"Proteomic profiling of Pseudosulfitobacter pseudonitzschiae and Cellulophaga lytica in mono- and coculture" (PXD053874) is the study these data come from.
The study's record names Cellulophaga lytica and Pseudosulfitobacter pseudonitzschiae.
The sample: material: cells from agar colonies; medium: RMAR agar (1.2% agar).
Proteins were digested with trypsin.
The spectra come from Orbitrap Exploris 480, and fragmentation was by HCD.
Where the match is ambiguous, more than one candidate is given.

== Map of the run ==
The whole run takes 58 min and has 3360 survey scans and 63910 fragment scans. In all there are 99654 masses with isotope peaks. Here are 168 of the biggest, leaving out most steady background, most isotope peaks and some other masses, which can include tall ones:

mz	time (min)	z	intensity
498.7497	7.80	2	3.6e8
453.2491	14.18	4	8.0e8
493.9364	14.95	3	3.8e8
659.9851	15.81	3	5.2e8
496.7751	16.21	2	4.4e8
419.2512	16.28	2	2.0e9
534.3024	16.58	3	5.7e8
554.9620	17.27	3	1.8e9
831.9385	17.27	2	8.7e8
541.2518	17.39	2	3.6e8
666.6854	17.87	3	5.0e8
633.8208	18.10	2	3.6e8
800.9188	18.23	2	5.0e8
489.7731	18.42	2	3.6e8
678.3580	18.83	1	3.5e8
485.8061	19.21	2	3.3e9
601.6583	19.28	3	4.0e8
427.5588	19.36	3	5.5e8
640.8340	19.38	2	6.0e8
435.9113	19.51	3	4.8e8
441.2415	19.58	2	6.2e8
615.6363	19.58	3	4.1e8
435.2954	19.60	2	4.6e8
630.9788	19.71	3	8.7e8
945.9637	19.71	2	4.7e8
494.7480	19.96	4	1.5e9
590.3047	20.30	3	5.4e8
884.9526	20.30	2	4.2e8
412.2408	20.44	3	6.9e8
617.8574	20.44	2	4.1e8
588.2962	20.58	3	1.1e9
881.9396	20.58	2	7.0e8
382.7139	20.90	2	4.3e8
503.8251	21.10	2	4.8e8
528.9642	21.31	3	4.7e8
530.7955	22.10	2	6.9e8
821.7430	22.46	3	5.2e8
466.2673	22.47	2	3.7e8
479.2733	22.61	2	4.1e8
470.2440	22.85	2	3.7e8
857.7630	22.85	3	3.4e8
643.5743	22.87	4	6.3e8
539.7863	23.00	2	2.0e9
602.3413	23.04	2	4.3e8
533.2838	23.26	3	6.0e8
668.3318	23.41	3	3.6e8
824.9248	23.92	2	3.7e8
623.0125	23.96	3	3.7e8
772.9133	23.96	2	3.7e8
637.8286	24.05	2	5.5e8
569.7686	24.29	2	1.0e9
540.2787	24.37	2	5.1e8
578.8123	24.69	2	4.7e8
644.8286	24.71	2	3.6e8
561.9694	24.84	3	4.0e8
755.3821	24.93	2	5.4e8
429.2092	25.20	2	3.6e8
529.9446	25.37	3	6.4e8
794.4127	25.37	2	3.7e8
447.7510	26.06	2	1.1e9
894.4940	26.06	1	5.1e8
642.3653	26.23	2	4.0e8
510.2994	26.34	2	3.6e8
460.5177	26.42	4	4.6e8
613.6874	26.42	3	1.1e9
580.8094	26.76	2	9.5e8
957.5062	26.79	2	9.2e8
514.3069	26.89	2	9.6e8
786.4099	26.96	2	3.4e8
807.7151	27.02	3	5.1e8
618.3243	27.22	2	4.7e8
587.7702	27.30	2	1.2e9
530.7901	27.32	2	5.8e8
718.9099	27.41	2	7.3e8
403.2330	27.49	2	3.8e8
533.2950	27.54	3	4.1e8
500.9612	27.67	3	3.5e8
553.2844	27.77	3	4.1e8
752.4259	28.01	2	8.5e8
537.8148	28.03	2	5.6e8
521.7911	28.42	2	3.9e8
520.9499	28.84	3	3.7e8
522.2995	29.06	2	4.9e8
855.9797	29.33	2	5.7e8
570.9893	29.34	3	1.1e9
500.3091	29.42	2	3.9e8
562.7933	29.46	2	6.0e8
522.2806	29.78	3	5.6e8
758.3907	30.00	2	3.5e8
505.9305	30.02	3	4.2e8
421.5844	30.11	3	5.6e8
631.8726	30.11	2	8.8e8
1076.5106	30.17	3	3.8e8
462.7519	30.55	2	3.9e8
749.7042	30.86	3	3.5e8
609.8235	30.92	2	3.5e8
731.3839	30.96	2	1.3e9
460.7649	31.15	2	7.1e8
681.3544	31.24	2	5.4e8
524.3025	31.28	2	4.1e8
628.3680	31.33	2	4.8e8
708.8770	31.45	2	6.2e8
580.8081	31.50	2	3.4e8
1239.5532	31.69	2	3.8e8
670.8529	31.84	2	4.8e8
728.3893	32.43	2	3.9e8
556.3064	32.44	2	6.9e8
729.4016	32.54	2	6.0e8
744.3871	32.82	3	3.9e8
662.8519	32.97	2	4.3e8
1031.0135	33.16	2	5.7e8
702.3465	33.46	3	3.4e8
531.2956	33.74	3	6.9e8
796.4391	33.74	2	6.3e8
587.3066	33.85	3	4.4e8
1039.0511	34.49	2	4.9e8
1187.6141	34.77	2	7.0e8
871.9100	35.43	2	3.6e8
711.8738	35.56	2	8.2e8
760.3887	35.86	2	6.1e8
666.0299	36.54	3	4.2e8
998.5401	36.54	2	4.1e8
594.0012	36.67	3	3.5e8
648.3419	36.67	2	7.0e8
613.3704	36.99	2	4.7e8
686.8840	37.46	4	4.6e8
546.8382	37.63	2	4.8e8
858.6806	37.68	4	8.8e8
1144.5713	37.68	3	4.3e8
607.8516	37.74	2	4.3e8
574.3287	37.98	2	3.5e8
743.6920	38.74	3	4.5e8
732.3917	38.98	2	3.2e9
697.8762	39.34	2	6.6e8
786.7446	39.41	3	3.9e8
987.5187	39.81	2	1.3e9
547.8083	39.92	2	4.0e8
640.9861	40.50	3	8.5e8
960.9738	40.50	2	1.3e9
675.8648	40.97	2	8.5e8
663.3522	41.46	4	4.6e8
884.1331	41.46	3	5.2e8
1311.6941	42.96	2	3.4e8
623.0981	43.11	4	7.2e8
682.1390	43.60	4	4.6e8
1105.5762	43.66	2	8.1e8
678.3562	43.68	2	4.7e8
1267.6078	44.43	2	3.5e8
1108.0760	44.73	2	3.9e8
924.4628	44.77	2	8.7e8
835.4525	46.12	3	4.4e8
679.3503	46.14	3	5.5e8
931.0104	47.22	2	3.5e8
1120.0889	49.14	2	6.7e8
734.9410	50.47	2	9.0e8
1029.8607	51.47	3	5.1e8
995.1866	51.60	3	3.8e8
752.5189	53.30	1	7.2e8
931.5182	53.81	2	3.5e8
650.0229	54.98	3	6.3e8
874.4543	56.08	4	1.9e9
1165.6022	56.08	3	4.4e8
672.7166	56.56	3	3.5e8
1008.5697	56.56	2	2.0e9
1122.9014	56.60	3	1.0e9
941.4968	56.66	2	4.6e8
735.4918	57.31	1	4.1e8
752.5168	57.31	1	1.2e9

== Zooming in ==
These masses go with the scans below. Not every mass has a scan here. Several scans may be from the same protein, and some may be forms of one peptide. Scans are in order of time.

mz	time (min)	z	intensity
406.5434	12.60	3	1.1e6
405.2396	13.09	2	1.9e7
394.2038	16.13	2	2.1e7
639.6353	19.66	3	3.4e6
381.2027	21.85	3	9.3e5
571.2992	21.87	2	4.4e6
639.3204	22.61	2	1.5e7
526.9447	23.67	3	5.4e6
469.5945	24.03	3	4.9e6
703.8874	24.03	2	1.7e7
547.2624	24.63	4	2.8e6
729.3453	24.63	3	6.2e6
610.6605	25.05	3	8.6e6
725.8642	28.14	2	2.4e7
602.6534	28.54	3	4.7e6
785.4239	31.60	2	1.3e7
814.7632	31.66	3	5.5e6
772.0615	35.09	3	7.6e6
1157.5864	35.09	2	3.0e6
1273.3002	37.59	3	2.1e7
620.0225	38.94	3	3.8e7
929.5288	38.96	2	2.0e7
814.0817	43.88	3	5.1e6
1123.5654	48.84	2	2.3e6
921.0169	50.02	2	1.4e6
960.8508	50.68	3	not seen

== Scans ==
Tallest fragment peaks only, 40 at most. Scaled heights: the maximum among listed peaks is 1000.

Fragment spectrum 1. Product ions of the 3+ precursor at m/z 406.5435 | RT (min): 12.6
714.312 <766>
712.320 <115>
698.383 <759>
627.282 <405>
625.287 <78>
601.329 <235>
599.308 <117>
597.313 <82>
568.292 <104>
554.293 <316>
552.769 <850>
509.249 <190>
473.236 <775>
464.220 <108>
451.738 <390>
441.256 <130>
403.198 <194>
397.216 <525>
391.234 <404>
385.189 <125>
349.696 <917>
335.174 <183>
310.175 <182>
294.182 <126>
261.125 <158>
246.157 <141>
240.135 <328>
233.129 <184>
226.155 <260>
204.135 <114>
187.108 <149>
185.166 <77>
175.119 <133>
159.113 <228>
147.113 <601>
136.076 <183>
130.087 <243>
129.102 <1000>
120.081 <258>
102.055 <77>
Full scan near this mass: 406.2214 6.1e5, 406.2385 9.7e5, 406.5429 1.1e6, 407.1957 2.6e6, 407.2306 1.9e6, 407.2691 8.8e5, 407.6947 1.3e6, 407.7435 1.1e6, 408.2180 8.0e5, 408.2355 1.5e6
Fragment annotation: 175.119 y1 | 246.157 y2 | 451.738 y7++ | 509.249 y8++ | 552.769 y9++ | 599.308 y5-H2O | 102.055 immonium E
Assignment: ISDERLEEAR (highly likely, 90%)

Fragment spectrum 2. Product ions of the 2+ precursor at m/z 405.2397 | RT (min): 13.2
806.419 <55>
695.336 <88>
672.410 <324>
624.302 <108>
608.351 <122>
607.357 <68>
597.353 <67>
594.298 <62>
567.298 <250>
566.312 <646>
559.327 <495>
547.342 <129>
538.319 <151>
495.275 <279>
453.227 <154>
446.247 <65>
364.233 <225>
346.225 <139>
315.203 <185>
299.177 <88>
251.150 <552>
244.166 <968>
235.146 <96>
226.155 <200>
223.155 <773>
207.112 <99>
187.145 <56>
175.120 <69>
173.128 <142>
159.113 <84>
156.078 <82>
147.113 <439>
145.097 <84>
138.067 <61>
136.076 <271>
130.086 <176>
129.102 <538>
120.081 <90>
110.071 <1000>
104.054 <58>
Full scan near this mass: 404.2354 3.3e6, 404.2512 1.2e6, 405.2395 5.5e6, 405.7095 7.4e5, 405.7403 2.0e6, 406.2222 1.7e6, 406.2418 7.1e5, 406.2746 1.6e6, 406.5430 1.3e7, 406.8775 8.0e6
Fragment annotation: 147.113 y1 | 244.166 y2 | 315.203 y3 | 446.247 y4 | 559.327 y5 | 672.410 y6 | 251.150 b2 | 364.233 b3 | 495.275 b4 | 566.312 b5 | 129.102 y1-H2O | 130.086 y1-NH3 | 226.155 y2-H2O | 346.225 b3-H2O | 223.155 a2 | 538.319 a5 | 104.054 immonium M | 110.071 immonium H
Assignment: HILMAPK (almost certain, 99%)

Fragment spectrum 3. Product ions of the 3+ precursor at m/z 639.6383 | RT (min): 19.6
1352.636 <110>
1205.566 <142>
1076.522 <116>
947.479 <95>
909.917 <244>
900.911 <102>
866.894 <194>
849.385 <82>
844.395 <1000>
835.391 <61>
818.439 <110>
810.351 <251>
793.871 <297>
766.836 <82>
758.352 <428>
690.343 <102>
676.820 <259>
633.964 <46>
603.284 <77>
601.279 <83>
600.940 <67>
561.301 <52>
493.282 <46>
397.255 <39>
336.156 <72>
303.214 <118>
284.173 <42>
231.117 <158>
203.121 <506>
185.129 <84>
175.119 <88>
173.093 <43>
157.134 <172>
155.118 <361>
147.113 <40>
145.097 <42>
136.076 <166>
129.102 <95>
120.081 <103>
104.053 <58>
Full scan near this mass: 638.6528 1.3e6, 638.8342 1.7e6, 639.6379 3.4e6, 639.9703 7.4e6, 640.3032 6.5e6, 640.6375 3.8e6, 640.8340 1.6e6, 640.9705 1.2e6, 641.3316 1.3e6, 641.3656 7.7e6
Fragment annotation: 147.113 y1 | 601.279 y11++ | 766.836 y14++ | 810.351 y15++ | 866.894 y16++ | 185.129 b2 | 129.102 y1-H2O | 157.134 a2 | 633.964 precursor-NH3+++ | 120.081 immonium F | 136.076 immonium Y
Assignment: AIISSEDEGSRSNGGFYK (highly likely, 90%)

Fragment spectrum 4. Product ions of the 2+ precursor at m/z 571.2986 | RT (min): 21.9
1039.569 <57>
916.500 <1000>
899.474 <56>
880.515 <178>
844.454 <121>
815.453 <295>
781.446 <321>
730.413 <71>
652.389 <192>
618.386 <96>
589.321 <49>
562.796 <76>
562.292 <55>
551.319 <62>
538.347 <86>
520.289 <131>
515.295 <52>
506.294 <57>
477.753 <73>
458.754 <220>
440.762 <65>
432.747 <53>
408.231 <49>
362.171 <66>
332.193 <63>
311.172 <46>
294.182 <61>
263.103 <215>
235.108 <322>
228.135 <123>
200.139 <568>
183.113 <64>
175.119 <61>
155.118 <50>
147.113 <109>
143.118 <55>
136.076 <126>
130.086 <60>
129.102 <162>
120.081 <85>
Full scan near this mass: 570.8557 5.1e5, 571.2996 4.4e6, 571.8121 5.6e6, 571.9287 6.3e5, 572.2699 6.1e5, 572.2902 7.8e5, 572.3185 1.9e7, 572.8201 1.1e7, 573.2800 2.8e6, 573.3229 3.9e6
Fragment annotation: 147.113 y1 | 294.182 y2 | 551.319 y4 | 129.102 y1-H2O | 130.086 y1-NH3 | 562.292 precursor-H2O++ | 562.796 precursor-NH3++ | 120.081 immonium F
Assignment: ETNFVKEFK (highly likely, 90%)

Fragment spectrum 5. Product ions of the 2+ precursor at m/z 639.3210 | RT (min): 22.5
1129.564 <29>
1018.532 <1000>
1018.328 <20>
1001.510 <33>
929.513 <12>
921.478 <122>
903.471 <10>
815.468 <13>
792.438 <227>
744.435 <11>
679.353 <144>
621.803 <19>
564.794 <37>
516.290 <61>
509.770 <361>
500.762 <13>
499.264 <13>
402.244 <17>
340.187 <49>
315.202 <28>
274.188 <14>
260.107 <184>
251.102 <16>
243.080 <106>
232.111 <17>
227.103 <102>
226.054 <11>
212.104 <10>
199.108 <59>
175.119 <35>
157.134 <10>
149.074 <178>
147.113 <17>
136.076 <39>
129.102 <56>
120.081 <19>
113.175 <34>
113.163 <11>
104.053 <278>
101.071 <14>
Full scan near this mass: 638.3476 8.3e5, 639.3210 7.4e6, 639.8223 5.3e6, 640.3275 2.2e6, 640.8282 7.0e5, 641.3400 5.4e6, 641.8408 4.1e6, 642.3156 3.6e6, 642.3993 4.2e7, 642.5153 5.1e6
Fragment annotation: 175.119 y1 | 274.188 y2 | 402.244 y3 | 516.290 y4 | 679.353 y5 | 792.438 y6 | 921.478 y7 | 1018.532 y8 | 509.770 y8++ | 260.107 b2 | 499.264 y4-NH3 | 903.471 y7-H2O | 1001.510 y8-NH3 | 500.762 y8-H2O++ | 1129.564 y9-NH3 | 564.794 y9-H2O++ | 243.080 b2-NH3 | 232.111 a2 | 199.108 internal PE-CO | 227.103 internal PE | 340.187 internal PEL | 101.071 immonium Q | 104.053 immonium M | 136.076 immonium Y
Assignment: MQPELYNQVR (almost certain, 99%)

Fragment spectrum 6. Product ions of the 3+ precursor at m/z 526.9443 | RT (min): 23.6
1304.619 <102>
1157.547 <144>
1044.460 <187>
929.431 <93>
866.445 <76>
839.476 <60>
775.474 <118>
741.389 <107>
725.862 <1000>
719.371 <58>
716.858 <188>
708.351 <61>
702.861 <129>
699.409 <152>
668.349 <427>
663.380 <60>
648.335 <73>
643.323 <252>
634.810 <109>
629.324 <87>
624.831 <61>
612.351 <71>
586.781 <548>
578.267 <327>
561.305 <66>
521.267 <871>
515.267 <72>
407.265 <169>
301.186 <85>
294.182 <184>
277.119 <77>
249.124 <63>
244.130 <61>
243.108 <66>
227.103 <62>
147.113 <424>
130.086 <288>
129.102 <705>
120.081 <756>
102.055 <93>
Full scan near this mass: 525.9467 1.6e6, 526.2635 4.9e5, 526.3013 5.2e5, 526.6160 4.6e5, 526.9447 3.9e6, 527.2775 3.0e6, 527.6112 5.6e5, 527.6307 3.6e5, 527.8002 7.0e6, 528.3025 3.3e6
Fragment annotation: 147.113 y1 | 294.182 y2 | 407.265 y3 | 624.831 y10++ | 668.349 y11++ | 725.862 y12++ | 244.130 b2 | 586.781 b10++ | 643.323 b11++ | 716.858 b12++ | 129.102 y1-H2O | 130.086 y1-NH3 | 227.103 b2-NH3 | 578.267 b10-NH3++ | 634.810 b11-NH3++ | 521.267 precursor-NH3+++ | 102.055 immonium E | 120.081 immonium F
Assignment: KDSQEALREDLFK (almost certain, 99%)

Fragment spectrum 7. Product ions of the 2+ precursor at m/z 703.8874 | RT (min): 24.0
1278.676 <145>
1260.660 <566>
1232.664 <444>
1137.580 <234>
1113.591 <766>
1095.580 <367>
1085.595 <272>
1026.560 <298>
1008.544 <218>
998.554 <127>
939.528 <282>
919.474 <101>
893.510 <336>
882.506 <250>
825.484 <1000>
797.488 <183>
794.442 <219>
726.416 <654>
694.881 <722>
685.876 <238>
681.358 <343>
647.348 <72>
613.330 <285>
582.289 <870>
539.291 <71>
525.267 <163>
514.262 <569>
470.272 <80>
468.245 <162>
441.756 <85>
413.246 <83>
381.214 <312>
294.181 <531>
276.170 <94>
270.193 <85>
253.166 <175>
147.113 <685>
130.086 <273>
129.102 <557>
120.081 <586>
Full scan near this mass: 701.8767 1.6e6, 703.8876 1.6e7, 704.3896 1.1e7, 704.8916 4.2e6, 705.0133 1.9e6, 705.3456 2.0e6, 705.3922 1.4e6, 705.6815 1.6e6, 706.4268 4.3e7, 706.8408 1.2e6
Fragment annotation: 147.113 y1 | 294.181 y2 | 381.214 y3 | 468.245 y4 | 525.267 y5 | 582.289 y6 | 681.358 y7 | 794.442 y8 | 893.510 y9 | 1008.544 y10 | 1137.580 y11 | 647.348 y12++ | 270.193 b2 | 514.262 b4 | 613.330 b5 | 726.416 b6 | 825.484 b7 | 413.246 b7++ | 882.506 b8 | 441.756 b8++ | 939.528 b9 | 470.272 b9++ | 1026.560 b10 | 1113.591 b11 | 1260.660 b12 | 129.102 y1-H2O | 130.086 y1-NH3 | 276.170 y2-H2O | 253.166 b2-NH3 | 1095.580 b11-H2O | 797.488 a7 | 1085.595 a11 | 1232.664 a12 | 694.881 precursor-H2O++ | 120.081 immonium F
Assignment: IREDVLVGGSSFK (almost certain, 99%)

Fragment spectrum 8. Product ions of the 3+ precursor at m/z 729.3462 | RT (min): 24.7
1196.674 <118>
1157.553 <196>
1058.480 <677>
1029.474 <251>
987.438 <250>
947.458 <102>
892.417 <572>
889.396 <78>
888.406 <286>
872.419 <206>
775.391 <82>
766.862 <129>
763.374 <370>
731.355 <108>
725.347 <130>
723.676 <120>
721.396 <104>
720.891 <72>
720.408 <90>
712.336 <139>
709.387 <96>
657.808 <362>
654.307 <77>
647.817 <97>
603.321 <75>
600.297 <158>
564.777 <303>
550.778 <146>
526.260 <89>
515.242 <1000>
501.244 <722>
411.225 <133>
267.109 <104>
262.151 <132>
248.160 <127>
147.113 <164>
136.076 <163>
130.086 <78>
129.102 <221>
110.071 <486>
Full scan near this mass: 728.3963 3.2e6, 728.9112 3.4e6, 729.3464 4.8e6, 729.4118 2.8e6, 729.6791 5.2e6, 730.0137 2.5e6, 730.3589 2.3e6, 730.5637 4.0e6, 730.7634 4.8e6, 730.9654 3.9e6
Fragment annotation: 147.113 y1 | 248.160 y2 | 411.225 y3 | 654.307 y5 | 725.347 y6 | 872.419 y7 | 987.438 y8 | 1058.480 y9 | 1157.553 y10 | 712.336 y12++ | 763.374 b6 | 892.417 b7 | 1029.474 b8 | 515.242 b8++ | 564.777 b9++ | 600.297 b10++ | 657.808 b11++ | 766.862 b13++ | 888.406 b15++ | 129.102 y1-H2O | 130.086 y1-NH3 | 723.676 precursor-NH3+++ | 267.109 internal EH | 110.071 immonium H | 136.076 immonium Y
Assignment: ITNRYDEHVADFAQDYTK (almost certain, 99%)

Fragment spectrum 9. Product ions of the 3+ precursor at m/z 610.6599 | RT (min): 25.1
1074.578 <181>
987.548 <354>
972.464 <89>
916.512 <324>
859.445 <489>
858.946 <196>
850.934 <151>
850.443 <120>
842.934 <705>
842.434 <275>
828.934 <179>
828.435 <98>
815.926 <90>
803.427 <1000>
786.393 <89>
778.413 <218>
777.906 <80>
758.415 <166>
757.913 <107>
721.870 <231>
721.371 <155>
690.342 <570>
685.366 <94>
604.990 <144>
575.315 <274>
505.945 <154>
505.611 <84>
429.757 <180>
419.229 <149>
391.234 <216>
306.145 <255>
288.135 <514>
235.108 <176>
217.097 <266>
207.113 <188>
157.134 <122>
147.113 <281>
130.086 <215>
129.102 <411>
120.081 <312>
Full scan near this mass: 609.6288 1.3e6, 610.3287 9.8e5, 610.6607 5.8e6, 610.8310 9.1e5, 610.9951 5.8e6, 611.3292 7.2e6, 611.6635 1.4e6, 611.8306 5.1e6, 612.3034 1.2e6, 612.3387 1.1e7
Fragment annotation: 147.113 y1 | 429.757 y7++ | 987.548 y8 | 757.913 y12++ | 505.611 y12+++ | 858.946 y14++ | 972.464 b8 | 721.371 b12++ | 777.906 b13++ | 842.434 b14++ | 129.102 y1-H2O | 130.086 y1-NH3 | 604.990 precursor-NH3+++ | 505.945 y12+++ M+1 | 721.870 b12++ M+1 | 758.415 y12++ M+1
Assignment: ISDERLEEARLELEK (almost certain, 99%)

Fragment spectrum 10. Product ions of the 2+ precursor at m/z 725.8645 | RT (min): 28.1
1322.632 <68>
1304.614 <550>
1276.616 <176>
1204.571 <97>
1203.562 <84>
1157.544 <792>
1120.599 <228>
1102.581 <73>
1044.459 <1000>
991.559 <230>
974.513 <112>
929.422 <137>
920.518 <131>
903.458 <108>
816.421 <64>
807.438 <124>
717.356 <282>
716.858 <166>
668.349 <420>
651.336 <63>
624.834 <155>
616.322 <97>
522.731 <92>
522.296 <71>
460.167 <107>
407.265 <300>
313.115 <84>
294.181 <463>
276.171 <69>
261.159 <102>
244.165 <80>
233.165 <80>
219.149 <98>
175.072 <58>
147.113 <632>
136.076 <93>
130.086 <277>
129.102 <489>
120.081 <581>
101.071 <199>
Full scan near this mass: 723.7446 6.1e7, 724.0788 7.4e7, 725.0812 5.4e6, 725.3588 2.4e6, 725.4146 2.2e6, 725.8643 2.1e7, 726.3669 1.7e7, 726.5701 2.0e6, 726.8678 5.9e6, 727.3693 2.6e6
Relative to scan 6, the neutral mass is about 128.10 Da lighter. The peaks in common include that scan's y1, y2, y3, y10++ and y11++. Moved by the same mass, divided by the ion's charge: that scan's b10++ to 522.731 (b9++ here).
Fragment annotation: 147.113 y1 | 294.181 y2 | 407.265 y3 | 522.296 y4 | 651.336 y5 | 807.438 y6 | 920.518 y7 | 991.559 y8 | 1120.599 y9 | 624.834 y10++ | 668.349 y11++ | 460.167 b4 | 1044.459 b9 | 522.731 b9++ | 1157.544 b10 | 1304.614 b11 | 129.102 y1-H2O | 130.086 y1-NH3 | 276.171 y2-H2O | 1102.581 y9-H2O | 616.322 y10-NH3++ | 313.115 b3-H2O | 175.072 a2 | 1276.616 a11 | 716.858 precursor-H2O++ | 717.356 precursor-NH3++ | 233.165 internal LF-CO | 261.159 internal LF | 101.071 immonium Q | 120.081 immonium F
Assignment: DSQEALREDLFK (almost certain, 99%)

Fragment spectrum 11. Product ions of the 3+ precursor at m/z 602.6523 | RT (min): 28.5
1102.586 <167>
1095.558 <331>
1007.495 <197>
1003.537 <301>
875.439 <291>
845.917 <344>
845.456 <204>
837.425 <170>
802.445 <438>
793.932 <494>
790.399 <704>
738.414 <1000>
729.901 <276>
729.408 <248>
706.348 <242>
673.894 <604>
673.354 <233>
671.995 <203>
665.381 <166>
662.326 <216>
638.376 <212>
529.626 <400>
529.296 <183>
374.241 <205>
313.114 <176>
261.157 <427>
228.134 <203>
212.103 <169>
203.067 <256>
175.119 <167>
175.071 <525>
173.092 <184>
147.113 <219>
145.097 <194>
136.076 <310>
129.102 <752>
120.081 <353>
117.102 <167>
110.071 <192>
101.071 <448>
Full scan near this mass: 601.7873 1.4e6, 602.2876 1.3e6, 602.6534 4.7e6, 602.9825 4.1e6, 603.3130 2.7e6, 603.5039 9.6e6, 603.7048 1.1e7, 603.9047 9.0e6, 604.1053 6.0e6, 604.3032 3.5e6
Fragment annotation: 147.113 y1 | 261.157 y2 | 374.241 y3 | 638.376 y10++ | 673.894 y11++ | 738.414 y12++ | 802.445 y13++ | 203.067 b2 | 129.102 y1-H2O | 665.381 y11-NH3++ | 729.408 y12-H2O++ | 729.901 y12-NH3++ | 793.932 y13-NH3++ | 313.114 b3-H2O | 175.071 a2 | 228.134 internal IN | 101.071 immonium Q | 120.081 immonium F
Assignment: DSQEALREDLFKINK (almost certain, 99%)

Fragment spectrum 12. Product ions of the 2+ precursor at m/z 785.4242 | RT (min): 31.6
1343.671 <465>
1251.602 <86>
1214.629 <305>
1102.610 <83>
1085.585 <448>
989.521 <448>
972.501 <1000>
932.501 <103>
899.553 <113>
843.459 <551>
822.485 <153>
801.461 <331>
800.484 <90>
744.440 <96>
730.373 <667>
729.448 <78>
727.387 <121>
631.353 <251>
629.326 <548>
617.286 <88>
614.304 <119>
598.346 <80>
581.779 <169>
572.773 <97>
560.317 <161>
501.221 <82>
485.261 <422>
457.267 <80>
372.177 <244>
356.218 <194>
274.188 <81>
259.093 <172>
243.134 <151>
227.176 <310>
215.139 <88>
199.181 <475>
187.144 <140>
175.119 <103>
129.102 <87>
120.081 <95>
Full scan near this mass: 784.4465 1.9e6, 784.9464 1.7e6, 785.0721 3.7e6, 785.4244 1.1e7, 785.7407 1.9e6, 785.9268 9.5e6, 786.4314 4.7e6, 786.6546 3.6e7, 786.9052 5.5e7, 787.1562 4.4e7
Fragment annotation: 175.119 y1 | 274.188 y2 | 629.326 y5 | 730.373 y6 | 843.459 y7 | 972.501 y8 | 1085.585 y9 | 1214.629 y10 | 1343.671 y11 | 227.176 b2 | 356.218 b3 | 485.261 b4 | 598.346 b5 | 727.387 b6 | 199.181 a2 | 457.267 a4 | 187.144 internal IT-CO | 215.139 internal IT | 243.134 internal IE | 259.093 internal EE | 372.177 internal IEE | 501.221 internal EEIE
Assignment: IIEEIEITPEEVR (almost certain, 99%)
Further peaks fit a co-eluting peptide: QITHGQLEDGTAIGMGLATAVNR (3+), giving 560.317 y5 | 631.353 y6 | 744.440 y7 | 801.461 y8 | 932.501 y9 | 989.521 y10 | 1102.610 y11 | 1251.602 b12

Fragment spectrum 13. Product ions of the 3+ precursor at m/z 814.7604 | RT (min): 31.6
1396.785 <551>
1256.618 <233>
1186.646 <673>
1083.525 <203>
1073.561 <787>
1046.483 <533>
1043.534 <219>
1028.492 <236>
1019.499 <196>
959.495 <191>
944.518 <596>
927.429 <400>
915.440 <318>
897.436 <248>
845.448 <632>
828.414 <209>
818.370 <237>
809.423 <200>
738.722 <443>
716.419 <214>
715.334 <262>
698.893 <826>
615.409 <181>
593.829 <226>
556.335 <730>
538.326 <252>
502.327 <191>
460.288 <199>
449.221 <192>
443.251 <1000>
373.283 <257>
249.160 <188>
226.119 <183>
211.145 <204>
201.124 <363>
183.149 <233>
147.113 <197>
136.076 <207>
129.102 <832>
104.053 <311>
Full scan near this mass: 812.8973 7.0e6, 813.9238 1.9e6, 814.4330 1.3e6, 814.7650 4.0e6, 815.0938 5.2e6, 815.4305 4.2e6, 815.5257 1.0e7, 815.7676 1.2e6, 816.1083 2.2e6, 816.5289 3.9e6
Fragment annotation: 147.113 y1 | 460.288 y5 | 716.419 y7 | 845.448 y8 | 944.518 y9 | 1073.561 y10 | 1186.646 y11 | 593.829 y11++ | 1396.785 y13 | 698.893 y13++ | 1043.534 y19++ | 738.722 y20+++ | 715.334 b6 | 828.414 b7 | 915.440 b8 | 1046.483 b9 | 1256.618 b11 | 129.102 y1-H2O | 897.436 b8-H2O | 449.221 b8-H2O++ | 201.124 a2 | 183.149 internal PI-CO | 211.145 internal PI | 104.053 immonium M
Assignment: DIKDNEISMPILEVEQQGGAKK (almost certain, 99%)

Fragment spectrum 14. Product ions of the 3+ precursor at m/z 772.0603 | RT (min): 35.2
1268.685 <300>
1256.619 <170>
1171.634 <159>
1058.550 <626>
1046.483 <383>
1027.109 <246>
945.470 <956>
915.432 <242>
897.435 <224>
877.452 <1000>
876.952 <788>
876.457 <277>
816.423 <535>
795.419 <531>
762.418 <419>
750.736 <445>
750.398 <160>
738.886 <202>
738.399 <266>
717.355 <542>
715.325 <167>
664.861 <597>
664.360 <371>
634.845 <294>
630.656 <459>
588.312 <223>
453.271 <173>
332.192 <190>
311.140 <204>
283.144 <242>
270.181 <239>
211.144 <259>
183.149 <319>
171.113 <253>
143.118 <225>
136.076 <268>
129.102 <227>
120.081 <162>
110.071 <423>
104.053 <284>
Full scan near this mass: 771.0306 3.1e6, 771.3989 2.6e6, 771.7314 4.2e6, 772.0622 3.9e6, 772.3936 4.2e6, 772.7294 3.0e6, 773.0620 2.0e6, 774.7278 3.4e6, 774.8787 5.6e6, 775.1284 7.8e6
Compared with scan 13, this peptide measures about 128.10 Da lighter. The peaks in common include that scan's b6, b9 and b11. Shifted by that mass: that scan's y5 to 332.192 (y4 here), y7 to 588.312 (y6 here), y8 to 717.355 (y7 here), y9 to 816.423 (y8 here), y10 to 945.470 (y9 here).
Fragment annotation: 332.192 y4 | 588.312 y6 | 717.355 y7 | 816.423 y8 | 945.470 y9 | 1058.550 y10 | 1171.634 y11 | 1268.685 y12 | 634.845 y12++ | 715.325 b6 | 1046.483 b9 | 1256.619 b11 | 129.102 y1-H2O | 897.435 b8-H2O | 453.271 internal PILE | 104.053 immonium M
Assignment: DIKDNEISMPILEVEQQGGAK (almost certain, 99%)

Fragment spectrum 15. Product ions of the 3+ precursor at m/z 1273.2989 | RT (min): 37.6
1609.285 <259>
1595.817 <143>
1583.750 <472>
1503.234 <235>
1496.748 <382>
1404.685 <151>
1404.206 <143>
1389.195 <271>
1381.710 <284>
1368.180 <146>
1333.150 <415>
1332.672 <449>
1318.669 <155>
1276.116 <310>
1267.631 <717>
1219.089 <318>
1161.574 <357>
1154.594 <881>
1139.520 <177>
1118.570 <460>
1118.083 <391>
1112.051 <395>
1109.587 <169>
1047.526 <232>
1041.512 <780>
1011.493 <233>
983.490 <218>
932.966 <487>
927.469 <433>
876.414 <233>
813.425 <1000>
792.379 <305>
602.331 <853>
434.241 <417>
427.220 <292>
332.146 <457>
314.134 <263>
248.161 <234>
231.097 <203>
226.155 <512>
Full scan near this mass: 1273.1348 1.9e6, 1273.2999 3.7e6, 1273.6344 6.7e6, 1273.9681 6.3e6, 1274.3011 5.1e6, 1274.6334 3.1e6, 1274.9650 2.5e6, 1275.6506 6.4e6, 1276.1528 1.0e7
Fragment annotation: nothing assigned
Assignment: no confident match

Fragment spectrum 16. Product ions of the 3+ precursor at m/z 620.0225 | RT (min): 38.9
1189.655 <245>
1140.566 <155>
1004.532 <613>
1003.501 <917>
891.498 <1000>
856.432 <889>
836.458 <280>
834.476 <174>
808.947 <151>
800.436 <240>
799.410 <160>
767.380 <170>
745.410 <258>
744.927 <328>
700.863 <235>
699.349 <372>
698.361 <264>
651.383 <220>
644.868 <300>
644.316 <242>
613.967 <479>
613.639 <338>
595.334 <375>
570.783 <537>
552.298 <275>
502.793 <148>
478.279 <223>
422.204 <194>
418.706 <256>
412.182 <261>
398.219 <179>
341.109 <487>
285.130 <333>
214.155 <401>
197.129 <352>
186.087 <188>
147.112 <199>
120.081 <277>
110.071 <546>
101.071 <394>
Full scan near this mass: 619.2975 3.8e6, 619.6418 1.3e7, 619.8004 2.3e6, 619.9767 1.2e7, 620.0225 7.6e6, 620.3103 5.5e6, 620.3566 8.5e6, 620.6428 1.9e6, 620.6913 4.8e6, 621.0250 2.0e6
Fragment annotation: 147.112 y1 | 834.476 y7 | 891.498 y8 | 502.793 y9++ | 1189.655 y11 | 595.334 y11++ | 644.868 y12++ | 744.927 y14++ | 808.947 y15++ | 800.436 y15-NH3++ | 651.383 b6-H2O | 836.458 b8-H2O | 101.071 a1 | 214.155 a2
Assignment: QIQSLVGQIGSMDKLLK (almost certain, 99%)
Further peaks fit a co-eluting peptide: QGGDVIFHFGTGYFGVR (3+), giving 186.087 b2 | 478.279 y4 | 698.361 y6 | 799.410 y7 | 856.432 y8 | 1003.501 y9

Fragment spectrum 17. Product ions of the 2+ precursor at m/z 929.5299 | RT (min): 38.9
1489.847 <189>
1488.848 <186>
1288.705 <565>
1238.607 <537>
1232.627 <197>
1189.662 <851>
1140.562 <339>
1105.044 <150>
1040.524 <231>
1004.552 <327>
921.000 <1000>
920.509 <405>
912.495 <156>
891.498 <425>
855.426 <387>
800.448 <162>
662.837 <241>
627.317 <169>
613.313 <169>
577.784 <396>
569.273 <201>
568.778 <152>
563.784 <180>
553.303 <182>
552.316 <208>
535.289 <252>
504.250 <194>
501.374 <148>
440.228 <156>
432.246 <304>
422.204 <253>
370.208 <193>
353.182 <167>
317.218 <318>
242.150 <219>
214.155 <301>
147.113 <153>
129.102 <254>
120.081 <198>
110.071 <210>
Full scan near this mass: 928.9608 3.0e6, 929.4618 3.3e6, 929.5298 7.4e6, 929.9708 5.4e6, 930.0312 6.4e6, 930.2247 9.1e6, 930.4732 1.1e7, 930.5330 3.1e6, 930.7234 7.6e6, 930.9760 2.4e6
Same neutral mass as scan 16, at another charge and at about the same time. Recurring here: that scan's y1, y8 and y11.
Fragment annotation: 147.113 y1 | 501.374 y4 | 891.498 y8 | 1189.662 y11 | 1488.848 y14 | 242.150 b2 | 370.208 b3 | 129.102 y1-H2O | 800.448 y15-NH3++ | 353.182 b3-NH3 | 552.316 b5-H2O | 553.303 b5-NH3 | 214.155 a2 | 1489.847 y14 M+1
Assignment: QIQSLVGQIGSMDKLLK (highly likely, 90%)

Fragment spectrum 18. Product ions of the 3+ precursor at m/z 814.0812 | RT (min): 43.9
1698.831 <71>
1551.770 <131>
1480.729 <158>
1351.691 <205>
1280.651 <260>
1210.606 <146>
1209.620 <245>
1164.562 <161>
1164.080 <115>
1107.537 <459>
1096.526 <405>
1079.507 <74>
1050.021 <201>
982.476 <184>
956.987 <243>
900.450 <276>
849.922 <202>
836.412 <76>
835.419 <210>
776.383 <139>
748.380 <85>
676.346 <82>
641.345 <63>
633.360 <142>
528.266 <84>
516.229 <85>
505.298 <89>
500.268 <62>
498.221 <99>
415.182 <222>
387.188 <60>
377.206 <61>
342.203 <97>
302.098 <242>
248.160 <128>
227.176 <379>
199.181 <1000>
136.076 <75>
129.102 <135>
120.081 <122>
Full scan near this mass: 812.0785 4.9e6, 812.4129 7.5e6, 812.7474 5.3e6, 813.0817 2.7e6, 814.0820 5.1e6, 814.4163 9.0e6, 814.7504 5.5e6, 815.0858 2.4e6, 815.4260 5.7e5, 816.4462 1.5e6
Fragment annotation: 248.160 y2 | 377.206 y3 | 505.298 y4 | 633.360 y5 | 748.380 y6 | 835.419 y7 | 982.476 y8 | 1096.526 y9 | 1209.620 y10 | 1280.651 y11 | 1351.691 y12 | 676.346 y12++ | 1480.729 y13 | 1551.770 y14 | 776.383 y14++ | 1698.831 y15 | 849.922 y15++ | 900.450 y16++ | 956.987 y17++ | 1050.021 y19++ | 1107.537 y20++ | 1164.080 y21++ | 227.176 b2 | 342.203 b3 | 528.266 b5 | 641.345 b6 | 129.102 y1-H2O | 1079.507 y9-NH3 | 199.181 a2 | 302.098 internal DGE | 415.182 internal LDGE | 120.081 immonium F
Assignment: ILDGELTFAEAALNFSDQKETK (almost certain, 99%)

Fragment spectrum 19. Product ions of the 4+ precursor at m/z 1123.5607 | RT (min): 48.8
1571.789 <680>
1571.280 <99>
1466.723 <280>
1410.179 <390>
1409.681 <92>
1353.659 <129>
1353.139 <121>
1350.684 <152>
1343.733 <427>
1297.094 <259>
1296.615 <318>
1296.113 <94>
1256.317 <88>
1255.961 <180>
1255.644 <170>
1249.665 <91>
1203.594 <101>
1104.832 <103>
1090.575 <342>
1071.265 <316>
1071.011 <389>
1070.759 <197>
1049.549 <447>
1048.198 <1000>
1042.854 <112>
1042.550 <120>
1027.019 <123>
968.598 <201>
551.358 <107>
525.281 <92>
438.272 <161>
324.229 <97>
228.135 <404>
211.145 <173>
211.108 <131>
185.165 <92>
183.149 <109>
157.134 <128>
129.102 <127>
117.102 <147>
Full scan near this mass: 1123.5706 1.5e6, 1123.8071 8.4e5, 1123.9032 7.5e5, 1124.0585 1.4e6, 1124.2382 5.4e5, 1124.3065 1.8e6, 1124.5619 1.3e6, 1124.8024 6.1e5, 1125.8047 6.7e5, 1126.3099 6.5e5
Fragment annotation: nothing assigned
Assignment: unknown

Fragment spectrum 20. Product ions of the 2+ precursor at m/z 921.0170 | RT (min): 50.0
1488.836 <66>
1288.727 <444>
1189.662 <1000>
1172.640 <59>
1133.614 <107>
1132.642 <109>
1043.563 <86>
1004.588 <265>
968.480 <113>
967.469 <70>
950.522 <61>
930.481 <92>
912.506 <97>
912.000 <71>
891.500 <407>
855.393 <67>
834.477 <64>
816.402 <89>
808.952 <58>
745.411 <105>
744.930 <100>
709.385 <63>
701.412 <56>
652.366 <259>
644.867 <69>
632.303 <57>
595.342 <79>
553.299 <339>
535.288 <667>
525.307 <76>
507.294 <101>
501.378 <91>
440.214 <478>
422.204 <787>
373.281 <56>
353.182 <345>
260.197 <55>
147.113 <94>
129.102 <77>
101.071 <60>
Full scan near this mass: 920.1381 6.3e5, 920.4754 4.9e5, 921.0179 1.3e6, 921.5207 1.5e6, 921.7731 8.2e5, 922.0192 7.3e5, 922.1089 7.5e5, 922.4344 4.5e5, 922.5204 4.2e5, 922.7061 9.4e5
Relative to scan 17, this peptide measures about 17.03 Da lighter. Shared peaks include that scan's y1, y4, y8, y11 and y14. Moved by the same mass: scan 17's b3 to 353.182.
Fragment annotation: 147.113 y1 | 260.197 y2 | 373.281 y3 | 501.378 y4 | 834.477 y7 | 891.500 y8 | 1004.588 y9 | 1132.642 y10 | 1189.662 y11 | 595.342 y11++ | 1288.727 y12 | 644.867 y12++ | 701.412 y13++ | 1488.836 y14 | 744.930 y14++ | 808.952 y15++ | 353.182 b3 | 440.214 b4 | 553.299 b5 | 652.366 b6 | 709.385 b7 | 950.522 b9 | 129.102 y1-H2O | 1172.640 y11-NH3 | 422.204 b4-H2O | 535.288 b5-H2O | 525.307 a5 | 912.000 precursor-H2O++ | 912.506 precursor-NH3++ | 101.071 immonium Q
Assignment: [Gln->pyro-Glu]-QIQSLVGQIGSMDKLLK (almost certain, 99%)

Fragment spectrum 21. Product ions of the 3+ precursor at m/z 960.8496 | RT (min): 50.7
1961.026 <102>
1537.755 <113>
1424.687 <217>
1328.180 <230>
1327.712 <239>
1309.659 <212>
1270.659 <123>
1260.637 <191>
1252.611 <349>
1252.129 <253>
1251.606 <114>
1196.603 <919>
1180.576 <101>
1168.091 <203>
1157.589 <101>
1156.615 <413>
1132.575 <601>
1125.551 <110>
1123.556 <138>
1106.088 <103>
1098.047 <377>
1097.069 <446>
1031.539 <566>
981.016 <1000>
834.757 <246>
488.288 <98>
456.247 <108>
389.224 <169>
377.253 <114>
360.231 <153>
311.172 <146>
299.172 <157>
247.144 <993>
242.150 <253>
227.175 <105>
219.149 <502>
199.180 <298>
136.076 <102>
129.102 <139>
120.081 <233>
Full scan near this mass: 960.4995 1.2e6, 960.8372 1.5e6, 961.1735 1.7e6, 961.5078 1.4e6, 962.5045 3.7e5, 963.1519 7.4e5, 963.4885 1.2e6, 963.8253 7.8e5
Fragment annotation: nothing assigned
Assignment: unknown

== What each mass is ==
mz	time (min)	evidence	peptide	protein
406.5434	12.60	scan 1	ISDERLEEAR	PpiC-type peptidyl-prolyl cis-trans isomerase (F0R9I1)
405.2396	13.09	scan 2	HILMAPK	PpiC-type peptidyl-prolyl cis-trans isomerase (F0R9I1)
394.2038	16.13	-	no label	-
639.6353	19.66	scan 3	AIISSEDEGSRSNGGFYK	PpiC-type peptidyl-prolyl cis-trans isomerase (F0R9I1)
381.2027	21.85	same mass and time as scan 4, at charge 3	ETNFVKEFK	PpiC-type peptidyl-prolyl cis-trans isomerase (F0R9I1)
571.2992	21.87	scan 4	ETNFVKEFK	PpiC-type peptidyl-prolyl cis-trans isomerase (F0R9I1)
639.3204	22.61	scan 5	MQPELYNQVR	PpiC-type peptidyl-prolyl cis-trans isomerase (F0R9I1)
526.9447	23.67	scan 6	KDSQEALREDLFK	PpiC-type peptidyl-prolyl cis-trans isomerase (F0R9I1)
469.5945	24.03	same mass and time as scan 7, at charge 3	IREDVLVGGSSFK	PpiC-type peptidyl-prolyl cis-trans isomerase (F0R9I1)
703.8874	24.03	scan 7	IREDVLVGGSSFK	PpiC-type peptidyl-prolyl cis-trans isomerase (F0R9I1)
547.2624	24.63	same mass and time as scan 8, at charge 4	ITNRYDEHVADFAQDYTK	PpiC-type peptidyl-prolyl cis-trans isomerase (F0R9I1)
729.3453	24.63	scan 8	ITNRYDEHVADFAQDYTK	PpiC-type peptidyl-prolyl cis-trans isomerase (F0R9I1)
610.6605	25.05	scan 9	ISDERLEEARLELEK	PpiC-type peptidyl-prolyl cis-trans isomerase (F0R9I1)
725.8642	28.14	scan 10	DSQEALREDLFK	PpiC-type peptidyl-prolyl cis-trans isomerase (F0R9I1)
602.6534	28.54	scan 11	DSQEALREDLFKINK	PpiC-type peptidyl-prolyl cis-trans isomerase (F0R9I1)
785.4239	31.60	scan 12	IIEEIEITPEEVR	PpiC-type peptidyl-prolyl cis-trans isomerase (F0R9I1)
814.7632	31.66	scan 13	DIKDNEISMPILEVEQQGGAKK	PpiC-type peptidyl-prolyl cis-trans isomerase (F0R9I1)
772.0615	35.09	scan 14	DIKDNEISMPILEVEQQGGAK	PpiC-type peptidyl-prolyl cis-trans isomerase (F0R9I1)
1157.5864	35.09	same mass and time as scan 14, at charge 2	DIKDNEISMPILEVEQQGGAK	PpiC-type peptidyl-prolyl cis-trans isomerase (F0R9I1)
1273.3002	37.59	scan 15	no label	-
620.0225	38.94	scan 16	QIQSLVGQIGSMDKLLK	PpiC-type peptidyl-prolyl cis-trans isomerase (F0R9I1)
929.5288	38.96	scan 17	QIQSLVGQIGSMDKLLK	PpiC-type peptidyl-prolyl cis-trans isomerase (F0R9I1)
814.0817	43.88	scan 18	ILDGELTFAEAALNFSDQKETK	PpiC-type peptidyl-prolyl cis-trans isomerase (F0R9I1)
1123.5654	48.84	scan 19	no label	-
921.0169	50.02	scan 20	[Gln->pyro-Glu]-QIQSLVGQIGSMDKLLK	PpiC-type peptidyl-prolyl cis-trans isomerase (F0R9I1)
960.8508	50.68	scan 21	no label	-

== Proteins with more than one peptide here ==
- Scans 1, 2, 3, 4, 5, 6, 7, 8, 9, 10, 11, 12, 13, 14, 16, 17, 18 and 20: 16 peptides of PpiC-type peptidyl-prolyl cis-trans isomerase (Celly_0468, F0R9I1). These scans cover residues 123-139, 143-158, 170-182, 226-238, 241-258, 262-270, 308-329, 334-355, 376-407 and 413-430 of its 475 residues.